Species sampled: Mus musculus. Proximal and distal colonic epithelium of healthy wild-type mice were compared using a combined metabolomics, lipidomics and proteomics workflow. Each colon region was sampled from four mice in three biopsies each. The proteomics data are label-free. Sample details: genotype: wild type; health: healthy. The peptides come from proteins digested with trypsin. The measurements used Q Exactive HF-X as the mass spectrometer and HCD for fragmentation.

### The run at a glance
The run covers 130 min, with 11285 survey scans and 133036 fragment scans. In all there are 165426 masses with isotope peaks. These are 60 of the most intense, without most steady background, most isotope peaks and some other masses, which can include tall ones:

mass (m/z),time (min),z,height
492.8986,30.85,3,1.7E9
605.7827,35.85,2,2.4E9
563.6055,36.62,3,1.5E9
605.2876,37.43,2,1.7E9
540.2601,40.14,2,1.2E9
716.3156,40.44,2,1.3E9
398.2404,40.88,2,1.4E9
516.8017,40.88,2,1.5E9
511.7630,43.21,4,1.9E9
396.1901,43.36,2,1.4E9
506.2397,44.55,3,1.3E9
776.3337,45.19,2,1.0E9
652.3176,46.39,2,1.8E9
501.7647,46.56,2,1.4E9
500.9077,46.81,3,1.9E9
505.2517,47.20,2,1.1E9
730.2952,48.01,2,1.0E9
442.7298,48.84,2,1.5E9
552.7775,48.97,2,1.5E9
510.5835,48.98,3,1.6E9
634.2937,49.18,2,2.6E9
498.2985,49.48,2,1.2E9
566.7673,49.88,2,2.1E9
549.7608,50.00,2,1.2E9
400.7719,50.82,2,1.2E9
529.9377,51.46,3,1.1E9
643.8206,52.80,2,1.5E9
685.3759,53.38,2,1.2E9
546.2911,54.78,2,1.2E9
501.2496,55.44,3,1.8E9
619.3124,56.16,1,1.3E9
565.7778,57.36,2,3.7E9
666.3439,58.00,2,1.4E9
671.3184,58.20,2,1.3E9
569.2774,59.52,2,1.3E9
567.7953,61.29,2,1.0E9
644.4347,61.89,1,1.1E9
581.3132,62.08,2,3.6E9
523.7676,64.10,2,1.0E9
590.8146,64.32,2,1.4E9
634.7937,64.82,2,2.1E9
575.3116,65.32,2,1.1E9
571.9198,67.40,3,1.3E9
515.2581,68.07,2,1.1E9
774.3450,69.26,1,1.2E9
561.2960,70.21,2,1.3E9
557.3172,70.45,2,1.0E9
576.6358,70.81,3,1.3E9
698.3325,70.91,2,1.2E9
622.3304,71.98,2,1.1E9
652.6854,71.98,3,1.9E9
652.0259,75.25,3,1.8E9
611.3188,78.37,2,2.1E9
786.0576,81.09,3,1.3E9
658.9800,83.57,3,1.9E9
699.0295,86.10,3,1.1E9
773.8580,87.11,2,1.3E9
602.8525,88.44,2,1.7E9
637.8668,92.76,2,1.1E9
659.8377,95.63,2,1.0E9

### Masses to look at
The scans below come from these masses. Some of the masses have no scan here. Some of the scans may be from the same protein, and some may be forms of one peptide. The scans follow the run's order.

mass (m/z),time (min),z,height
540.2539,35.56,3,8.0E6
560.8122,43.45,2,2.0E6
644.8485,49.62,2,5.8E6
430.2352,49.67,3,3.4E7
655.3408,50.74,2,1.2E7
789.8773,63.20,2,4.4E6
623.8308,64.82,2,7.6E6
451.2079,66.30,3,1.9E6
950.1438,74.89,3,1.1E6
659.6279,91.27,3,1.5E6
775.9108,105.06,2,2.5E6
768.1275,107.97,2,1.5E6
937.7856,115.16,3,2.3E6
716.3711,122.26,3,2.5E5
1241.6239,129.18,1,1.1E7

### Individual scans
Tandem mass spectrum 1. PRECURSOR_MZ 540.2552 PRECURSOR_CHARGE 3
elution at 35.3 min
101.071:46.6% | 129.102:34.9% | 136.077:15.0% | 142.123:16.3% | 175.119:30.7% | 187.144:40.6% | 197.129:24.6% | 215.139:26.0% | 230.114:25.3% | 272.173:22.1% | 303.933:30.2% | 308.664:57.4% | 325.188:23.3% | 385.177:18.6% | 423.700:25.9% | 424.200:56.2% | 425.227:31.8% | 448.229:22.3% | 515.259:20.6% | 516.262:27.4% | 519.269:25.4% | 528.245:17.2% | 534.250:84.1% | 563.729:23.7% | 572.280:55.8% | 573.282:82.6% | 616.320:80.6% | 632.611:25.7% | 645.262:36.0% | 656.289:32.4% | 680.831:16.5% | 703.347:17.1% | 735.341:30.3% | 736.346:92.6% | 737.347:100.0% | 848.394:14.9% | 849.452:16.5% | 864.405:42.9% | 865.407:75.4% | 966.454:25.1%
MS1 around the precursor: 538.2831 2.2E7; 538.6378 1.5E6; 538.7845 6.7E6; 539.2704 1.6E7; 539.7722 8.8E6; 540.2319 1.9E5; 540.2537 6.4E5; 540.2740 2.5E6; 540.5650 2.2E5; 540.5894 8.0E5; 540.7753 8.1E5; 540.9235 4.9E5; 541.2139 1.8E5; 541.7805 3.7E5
Sequence: EEERKDESPASWR
Assignment confidence: 99%
Annotation: 175.119: y1 +R, 448.229: y3 +SW, 519.269: y4 +A, 616.320: y5 +P, 308.664: y5++, 703.347: y6 +S, 680.831: y11++, 736.346: y12-H2O++, 385.177: b6-H2O++, 534.250: precursor-H2O+++

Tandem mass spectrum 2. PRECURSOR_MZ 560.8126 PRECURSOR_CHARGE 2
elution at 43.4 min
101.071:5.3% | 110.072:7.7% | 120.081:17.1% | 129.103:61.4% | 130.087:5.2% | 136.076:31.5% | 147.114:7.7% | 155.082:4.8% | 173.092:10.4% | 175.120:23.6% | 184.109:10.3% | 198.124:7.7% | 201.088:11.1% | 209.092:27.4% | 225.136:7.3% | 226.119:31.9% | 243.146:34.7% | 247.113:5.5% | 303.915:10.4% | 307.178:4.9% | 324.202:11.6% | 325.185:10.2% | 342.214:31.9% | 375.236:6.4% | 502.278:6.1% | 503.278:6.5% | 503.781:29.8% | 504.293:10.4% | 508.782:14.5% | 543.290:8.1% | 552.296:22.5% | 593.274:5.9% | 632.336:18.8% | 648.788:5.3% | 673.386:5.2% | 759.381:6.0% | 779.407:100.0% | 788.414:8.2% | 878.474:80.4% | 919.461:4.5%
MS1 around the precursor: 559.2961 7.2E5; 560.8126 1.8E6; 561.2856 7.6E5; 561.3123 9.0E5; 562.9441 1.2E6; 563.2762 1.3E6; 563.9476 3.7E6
Sequence: NKVFQESLR
Assignment confidence: 99%
Annotation: 175.120: y1 +R, 375.236: y3 +SL, 632.336: y5 +QE, 779.407: y6 +F, 878.474: y7 +V, 243.146: b2 +NK, 342.214: b3 +V, 225.136: b2-H2O, 226.119: b2-NH3, 324.202: b3-H2O, 325.185: b3-NH3, 552.296: precursor-NH3++, 101.071: Q immonium, 120.081: F immonium

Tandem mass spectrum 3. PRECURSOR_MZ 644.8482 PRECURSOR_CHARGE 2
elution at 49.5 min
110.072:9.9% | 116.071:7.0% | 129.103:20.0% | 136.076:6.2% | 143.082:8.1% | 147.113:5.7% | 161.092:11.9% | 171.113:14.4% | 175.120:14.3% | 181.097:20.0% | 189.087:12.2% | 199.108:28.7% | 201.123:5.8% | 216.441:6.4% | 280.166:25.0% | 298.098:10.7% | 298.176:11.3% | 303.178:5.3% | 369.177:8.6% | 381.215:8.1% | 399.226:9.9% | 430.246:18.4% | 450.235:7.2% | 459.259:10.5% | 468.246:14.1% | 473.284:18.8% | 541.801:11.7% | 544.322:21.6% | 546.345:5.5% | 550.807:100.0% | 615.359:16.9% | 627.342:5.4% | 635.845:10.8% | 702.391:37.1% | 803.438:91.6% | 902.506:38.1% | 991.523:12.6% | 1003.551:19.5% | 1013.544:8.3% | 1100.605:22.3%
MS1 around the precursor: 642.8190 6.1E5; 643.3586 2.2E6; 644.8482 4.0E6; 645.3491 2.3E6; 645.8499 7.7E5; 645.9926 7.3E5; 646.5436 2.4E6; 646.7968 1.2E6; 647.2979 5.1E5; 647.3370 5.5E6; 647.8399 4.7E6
Sequence: STPTVTSAAGLQR
Assignment confidence: 99%
Annotation: 175.120: y1 +R, 303.178: y2 +Q, 473.284: y4 +GL, 544.322: y5 +A, 615.359: y6 +A, 702.391: y7 +S, 803.438: y8 +T, 902.506: y9 +V, 1003.551: y10 +T, 1100.605: y11 +P, 550.807: y11++, 189.087: b2 +ST, 541.801: y11-H2O++, 369.177: b4-H2O, 468.246: b5-H2O, 161.092: a2, 635.845: precursor-H2O++, 143.082: internal-AA, 171.113: internal-GL, 181.097: internal-TP-H2O, 199.108: internal-TP, 201.123: internal-TV, 280.166: internal-PTV-H2O, 298.176: internal-PTV, 399.226: internal-TPTV

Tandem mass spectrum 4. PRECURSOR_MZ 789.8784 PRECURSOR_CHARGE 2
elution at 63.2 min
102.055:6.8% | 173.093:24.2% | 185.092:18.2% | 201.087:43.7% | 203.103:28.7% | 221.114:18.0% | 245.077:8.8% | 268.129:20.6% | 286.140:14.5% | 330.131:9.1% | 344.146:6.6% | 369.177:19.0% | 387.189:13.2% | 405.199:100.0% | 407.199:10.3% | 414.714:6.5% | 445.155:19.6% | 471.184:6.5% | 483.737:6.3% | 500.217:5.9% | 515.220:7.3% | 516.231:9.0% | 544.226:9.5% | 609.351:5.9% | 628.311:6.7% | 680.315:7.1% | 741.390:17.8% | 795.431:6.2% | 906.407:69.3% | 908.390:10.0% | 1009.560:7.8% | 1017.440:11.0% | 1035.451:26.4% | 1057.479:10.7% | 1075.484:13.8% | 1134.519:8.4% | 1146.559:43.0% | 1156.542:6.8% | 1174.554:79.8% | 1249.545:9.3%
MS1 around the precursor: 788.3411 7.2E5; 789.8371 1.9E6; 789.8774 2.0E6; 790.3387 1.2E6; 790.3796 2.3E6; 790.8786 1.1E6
Sequence: RQDDLISC[Carbamidomethyl]SVPSTT
Assignment confidence: 99%
Annotation: 221.114: y2 +TT, 405.199: y4 +PS, 515.220: b4, 628.311: b5 +L, 741.390: b6 +I, 414.714: b7++ +S, 1075.484: b9 +C[Carbamidomethyl]S, 1174.554: b10 +V, 102.055: y1-H2O, 203.103: y2-H2O, 387.189: y4-H2O, 1057.479: b9-H2O, 1156.542: b10-H2O, 1146.559: a10, 185.092: internal-PS, 268.129: internal-PST-H2O, 286.140: internal-PST, 344.146: internal-DDL

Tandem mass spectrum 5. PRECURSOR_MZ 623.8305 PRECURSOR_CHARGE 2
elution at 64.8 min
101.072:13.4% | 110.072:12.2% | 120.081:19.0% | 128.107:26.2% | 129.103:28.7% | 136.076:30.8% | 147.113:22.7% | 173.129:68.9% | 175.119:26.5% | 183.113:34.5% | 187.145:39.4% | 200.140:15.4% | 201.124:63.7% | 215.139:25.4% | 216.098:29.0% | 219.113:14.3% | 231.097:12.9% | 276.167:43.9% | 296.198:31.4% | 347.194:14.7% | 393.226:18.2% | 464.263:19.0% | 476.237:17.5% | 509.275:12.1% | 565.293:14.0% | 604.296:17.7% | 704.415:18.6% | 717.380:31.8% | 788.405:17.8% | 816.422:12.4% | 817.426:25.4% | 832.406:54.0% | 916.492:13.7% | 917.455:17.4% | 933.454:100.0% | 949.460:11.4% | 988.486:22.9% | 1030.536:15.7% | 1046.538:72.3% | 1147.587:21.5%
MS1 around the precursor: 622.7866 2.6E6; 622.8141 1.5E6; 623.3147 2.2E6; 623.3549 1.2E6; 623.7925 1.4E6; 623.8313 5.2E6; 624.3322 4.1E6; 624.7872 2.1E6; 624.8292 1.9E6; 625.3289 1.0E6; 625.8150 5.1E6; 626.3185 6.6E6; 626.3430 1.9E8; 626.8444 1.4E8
Sequence: VTLTDLQEAEK
Assignment confidence: 99%
Annotation: 147.113: y1 +K, 347.194: y3 +AE, 476.237: y4 +E, 604.296: y5 +Q, 717.380: y6 +L, 832.406: y7 +D, 933.454: y8 +T, 1046.538: y9 +L, 1147.587: y10 +T, 201.124: b2 +VT, 129.103: y1-H2O, 565.293: y10-H2O++, 183.113: b2-H2O, 296.198: b3-H2O, 173.129: a2, 187.145: internal-TL-CO, 215.139: internal-TL, 101.072: Q immonium

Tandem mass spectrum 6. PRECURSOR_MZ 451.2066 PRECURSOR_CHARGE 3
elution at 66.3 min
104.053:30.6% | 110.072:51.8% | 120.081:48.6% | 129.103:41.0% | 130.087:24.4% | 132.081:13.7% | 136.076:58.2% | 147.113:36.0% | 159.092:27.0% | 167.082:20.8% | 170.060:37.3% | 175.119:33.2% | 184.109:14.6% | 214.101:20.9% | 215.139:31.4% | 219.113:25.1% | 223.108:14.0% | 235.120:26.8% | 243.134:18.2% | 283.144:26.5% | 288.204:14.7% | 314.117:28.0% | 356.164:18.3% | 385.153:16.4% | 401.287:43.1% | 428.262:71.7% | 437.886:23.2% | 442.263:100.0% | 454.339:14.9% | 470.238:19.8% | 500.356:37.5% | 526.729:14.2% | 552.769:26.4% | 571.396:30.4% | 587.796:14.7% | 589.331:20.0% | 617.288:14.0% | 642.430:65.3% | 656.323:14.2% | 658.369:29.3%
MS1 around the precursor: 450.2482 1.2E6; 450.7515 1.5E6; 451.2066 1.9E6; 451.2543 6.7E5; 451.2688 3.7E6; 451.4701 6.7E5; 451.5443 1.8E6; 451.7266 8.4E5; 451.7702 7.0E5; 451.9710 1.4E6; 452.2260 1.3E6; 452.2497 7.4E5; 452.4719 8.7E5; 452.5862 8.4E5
Sequence: WIC[Carbamidomethyl]HC[Carbamidomethyl]FMAVK
Assignment confidence: 60%
Could also be: none of these (40%)
Annotation: 147.113: y1 +K, 526.729: y8++, 129.103: y1-H2O, 130.087: y1-NH3, 104.053: M immonium, 110.072: H immonium, 120.081: F immonium, 159.092: W immonium
Likely interfering peptide: QMAAVLLR, 2+, precursor 451.27. Ions: 175.119: y1, 288.204: y2, 401.287: y3, 500.356: y4, 571.396: y5, 642.430: y6

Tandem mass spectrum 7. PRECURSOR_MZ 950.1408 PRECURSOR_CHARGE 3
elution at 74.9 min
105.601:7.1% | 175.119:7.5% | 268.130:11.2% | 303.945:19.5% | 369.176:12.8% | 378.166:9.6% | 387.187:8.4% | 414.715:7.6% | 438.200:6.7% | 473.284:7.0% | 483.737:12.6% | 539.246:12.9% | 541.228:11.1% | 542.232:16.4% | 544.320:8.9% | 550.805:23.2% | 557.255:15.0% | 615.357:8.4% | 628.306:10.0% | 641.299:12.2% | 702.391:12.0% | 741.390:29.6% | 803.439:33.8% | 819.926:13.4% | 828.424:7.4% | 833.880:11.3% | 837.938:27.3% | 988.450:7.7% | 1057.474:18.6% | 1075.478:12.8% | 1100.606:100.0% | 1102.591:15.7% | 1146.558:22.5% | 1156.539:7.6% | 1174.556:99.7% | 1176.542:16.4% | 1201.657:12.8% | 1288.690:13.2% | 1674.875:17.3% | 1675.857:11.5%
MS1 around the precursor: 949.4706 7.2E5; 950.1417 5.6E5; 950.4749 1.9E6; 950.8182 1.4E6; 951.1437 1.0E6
Compared with scan 4, the neutral mass is about 1269.66 Da heavier. Recurring here: scan 4's b5, b6, b7++, b9 and b10. Moved by the same mass: scan 4's y4 to 1674.875 (y17 here).
Sequence: RQDDLISC[Carbamidomethyl]SVPSTTSTPTVTSAAGLQR
Assignment confidence: 99%
Annotation: 175.119: y1 +R, 473.284: y4 +GLQ, 544.320: y5 +A, 615.357: y6 +A, 702.391: y7 +S, 803.439: y8 +T, 1100.606: y11 +PTV, 550.805: y11++, 1201.657: y12 +T, 1288.690: y13 +S, 1674.875: y17, 837.938: y17++, 628.306: b5, 741.390: b6 +I, 828.424: b7 +S, 414.715: b7++, 988.450: b8 +C[Carbamidomethyl], 1075.478: b9 +S, 1174.556: b10 +V, 1057.474: b9-H2O, 1156.539: b10-H2O, 1146.558: a10, 387.187: internal-PSTT

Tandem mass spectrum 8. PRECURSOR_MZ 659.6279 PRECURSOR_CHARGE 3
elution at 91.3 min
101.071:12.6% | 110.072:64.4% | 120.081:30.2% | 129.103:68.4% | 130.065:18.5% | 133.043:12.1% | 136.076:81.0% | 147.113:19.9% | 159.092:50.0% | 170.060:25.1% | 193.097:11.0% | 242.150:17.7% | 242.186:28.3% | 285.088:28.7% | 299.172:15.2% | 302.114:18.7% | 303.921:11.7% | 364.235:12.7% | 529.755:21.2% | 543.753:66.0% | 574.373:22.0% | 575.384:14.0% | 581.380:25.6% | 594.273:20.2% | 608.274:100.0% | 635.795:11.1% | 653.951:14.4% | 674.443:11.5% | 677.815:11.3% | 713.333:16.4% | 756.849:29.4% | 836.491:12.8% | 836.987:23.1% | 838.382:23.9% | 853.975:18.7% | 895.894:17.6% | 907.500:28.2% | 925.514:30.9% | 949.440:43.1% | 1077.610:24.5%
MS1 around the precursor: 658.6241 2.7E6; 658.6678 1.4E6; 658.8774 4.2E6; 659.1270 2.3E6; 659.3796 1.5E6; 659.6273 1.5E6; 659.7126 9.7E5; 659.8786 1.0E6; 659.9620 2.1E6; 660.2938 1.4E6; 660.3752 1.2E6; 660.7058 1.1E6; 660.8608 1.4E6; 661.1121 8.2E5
Sequence: WDYSATEETMKEVMEK
Assignment confidence: 90%
Annotation: 147.113: y1 +K, 677.815: y11++, 713.333: y12++ +A, 756.849: y13++ +S, 838.382: y14++ +Y, 895.894: y15++ +D, 302.114: b2 +WD, 129.103: y1-H2O, 653.951: precursor-NH3+++, 136.076: Y immonium, 159.092: W immonium

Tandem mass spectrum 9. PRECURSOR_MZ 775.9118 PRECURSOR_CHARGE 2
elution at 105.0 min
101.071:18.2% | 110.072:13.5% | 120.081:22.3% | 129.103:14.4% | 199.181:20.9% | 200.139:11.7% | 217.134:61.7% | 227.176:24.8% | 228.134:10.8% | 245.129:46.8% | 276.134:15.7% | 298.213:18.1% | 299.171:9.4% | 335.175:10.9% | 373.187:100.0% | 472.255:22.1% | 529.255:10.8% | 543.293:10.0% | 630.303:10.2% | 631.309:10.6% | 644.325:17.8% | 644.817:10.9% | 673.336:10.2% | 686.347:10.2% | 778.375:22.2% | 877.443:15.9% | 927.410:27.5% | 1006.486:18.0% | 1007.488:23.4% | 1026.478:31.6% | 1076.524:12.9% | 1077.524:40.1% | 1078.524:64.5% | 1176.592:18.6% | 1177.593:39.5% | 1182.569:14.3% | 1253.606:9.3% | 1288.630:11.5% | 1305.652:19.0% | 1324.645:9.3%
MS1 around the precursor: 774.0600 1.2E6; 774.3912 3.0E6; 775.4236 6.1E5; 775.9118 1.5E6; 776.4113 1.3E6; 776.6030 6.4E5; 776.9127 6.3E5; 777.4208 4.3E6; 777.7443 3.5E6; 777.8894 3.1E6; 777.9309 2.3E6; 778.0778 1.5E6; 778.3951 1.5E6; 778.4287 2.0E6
Sequence: LLAAGVVSAMTC[Carbamidomethyl]MVK
Assignment confidence: 90%
Annotation: 927.410: y8, 1026.478: y9 +V, 1182.569: y11 +GV, 1253.606: y12 +A, 1324.645: y13 +A, 227.176: b2 +LL, 298.213: b3 +A, 129.103: y1-H2O, 199.181: a2

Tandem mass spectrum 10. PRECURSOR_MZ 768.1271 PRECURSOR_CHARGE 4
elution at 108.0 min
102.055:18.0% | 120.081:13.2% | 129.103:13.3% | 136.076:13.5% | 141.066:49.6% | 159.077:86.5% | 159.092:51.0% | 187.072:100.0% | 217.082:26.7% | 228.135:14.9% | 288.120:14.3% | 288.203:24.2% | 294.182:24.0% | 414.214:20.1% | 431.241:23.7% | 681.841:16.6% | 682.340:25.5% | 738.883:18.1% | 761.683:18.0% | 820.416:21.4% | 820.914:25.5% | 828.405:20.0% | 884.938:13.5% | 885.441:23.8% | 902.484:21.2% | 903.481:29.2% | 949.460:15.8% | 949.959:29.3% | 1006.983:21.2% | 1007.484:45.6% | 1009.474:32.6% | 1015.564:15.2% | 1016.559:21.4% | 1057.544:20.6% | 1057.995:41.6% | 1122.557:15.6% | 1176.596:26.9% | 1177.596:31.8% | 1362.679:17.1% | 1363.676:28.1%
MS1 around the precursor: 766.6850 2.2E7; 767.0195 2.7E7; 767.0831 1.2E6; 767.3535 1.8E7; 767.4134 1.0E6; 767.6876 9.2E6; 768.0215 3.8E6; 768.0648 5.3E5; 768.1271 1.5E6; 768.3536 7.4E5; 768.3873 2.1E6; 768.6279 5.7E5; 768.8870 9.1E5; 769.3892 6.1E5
Sequence: none found

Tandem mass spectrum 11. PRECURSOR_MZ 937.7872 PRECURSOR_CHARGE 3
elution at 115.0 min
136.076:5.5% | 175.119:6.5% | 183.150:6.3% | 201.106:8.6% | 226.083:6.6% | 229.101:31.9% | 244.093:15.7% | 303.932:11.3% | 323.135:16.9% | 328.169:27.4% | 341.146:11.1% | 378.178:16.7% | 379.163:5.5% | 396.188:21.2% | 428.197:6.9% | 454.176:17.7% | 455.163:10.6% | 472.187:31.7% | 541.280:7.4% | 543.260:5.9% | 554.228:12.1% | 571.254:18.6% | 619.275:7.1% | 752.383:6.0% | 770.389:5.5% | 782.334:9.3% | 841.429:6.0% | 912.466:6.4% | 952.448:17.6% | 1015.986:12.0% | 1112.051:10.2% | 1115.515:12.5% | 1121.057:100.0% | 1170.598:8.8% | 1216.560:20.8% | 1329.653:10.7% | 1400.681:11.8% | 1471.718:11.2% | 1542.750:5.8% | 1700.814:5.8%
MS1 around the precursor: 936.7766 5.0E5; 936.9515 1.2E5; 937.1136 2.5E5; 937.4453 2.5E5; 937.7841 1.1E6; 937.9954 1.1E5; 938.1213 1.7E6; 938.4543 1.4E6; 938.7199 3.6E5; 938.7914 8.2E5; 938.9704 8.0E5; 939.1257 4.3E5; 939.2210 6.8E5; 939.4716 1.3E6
Sequence: ENPMVPIGC[Carbamidomethyl]LGTAAALTYGLYC[Carbamidomethyl]FHR
Assignment confidence: 99%
Annotation: 175.119: y1 +R, 619.275: y4 +C[Carbamidomethyl]FH, 782.334: y5 +Y, 952.448: y7 +GL, 1115.515: y8 +Y, 1216.560: y9 +T, 1329.653: y10 +L, 1400.681: y11 +A, 1471.718: y12 +A, 1542.750: y13 +A, 1700.814: y15 +GT, 1015.986: y18++ +GC[Carbamidomethyl]L, 1121.057: y20++ +PI, 1170.598: y21++ +V, 244.093: b2 +EN, 341.146: b3 +P, 472.187: b4 +M, 571.254: b5 +V, 1112.051: y20-H2O++, 226.083: b2-H2O, 323.135: b3-H2O, 454.176: b4-H2O, 455.163: b4-NH3, 554.228: b5-NH3, 543.260: a5, 201.106: internal-PM-CO, 229.101: internal-PM, 328.169: internal-PMV, 428.197: internal-PIGC[Carbamidomethyl], 541.280: internal-PIGC[Carbamidomethyl]L, 136.076: Y immonium

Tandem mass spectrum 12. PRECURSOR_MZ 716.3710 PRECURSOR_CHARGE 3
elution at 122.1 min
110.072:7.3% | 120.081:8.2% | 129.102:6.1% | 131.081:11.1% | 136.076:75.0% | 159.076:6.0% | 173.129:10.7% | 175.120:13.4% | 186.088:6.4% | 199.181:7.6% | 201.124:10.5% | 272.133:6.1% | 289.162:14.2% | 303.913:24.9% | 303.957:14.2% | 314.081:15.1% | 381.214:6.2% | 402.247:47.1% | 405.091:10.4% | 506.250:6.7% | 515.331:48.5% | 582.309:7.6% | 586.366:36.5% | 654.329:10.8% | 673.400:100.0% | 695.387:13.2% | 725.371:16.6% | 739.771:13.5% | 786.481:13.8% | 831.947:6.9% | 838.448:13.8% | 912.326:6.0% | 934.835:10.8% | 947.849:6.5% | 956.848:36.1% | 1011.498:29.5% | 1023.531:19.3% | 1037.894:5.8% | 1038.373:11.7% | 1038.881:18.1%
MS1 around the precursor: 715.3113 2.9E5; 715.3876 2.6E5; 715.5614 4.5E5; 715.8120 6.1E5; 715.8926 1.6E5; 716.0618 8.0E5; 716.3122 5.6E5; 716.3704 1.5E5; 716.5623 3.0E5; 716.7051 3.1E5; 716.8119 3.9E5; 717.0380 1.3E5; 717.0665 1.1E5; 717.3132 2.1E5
Sequence: SLLHMISNDIGQLAC[Carbamidomethyl]LYAK
Assignment confidence: 99%
Annotation: 381.214: y3 +YAK, 654.329: y5 +C[Carbamidomethyl]L, 725.371: y6 +A, 838.448: y7 +L, 1023.531: y9 +GQ, 201.124: b2 +SL, 582.309: b5 +LHM, 695.387: b6 +I, 1011.498: b9 +SND, 506.250: b9++, 129.102: y1-H2O, 173.129: a2, 110.072: H immonium, 136.076: Y immonium

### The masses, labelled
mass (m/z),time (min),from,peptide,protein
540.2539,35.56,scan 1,EEERKDESPASWR,Ppp1r12a
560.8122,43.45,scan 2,NKVFQESLR,Unc45a
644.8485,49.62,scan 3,STPTVTSAAGLQR,Ppp1r12a
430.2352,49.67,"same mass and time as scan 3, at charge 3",STPTVTSAAGLQR,Ppp1r12a
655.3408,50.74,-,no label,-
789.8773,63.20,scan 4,RQDDLISC[Carbamidomethyl]SVPSTT,Ppp1r12a
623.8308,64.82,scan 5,VTLTDLQEAEK,Ppp1r12a (or a close relative)
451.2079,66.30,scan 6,WIC[Carbamidomethyl]HC[Carbamidomethyl]FMAVK (uncertain),"Numb, if the peptide is right"
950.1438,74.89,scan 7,RQDDLISC[Carbamidomethyl]SVPSTTSTPTVTSAAGLQR,Ppp1r12a
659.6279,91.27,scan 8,WDYSATEETMKEVMEK,Dbr1
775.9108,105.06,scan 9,LLAAGVVSAMTC[Carbamidomethyl]MVK,Unc45a
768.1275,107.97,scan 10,no label,-
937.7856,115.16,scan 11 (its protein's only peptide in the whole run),ENPMVPIGC[Carbamidomethyl]LGTAAALTYGLYC[Carbamidomethyl]FHR,Higd2a (rests on one peptide)
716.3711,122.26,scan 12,SLLHMISNDIGQLAC[Carbamidomethyl]LYAK,Pank4
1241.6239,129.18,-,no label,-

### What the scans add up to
- Scans 1, 3, 4, 5 and 7: 5 peptides of Protein phosphatase 1 regulatory subunit 12A (Ppp1r12a, Q9DBR7). These scans cover residues 425-437, 558-584 and 697-707 of its 1029 residues. 1 of the peptides could also come from a close relative.
- Scans 2 and 9: 2 peptides of Protein unc-45 homolog A (Unc45a, Q99KD5). These scans cover residues 125-133 and 639-653 of its 944 residues.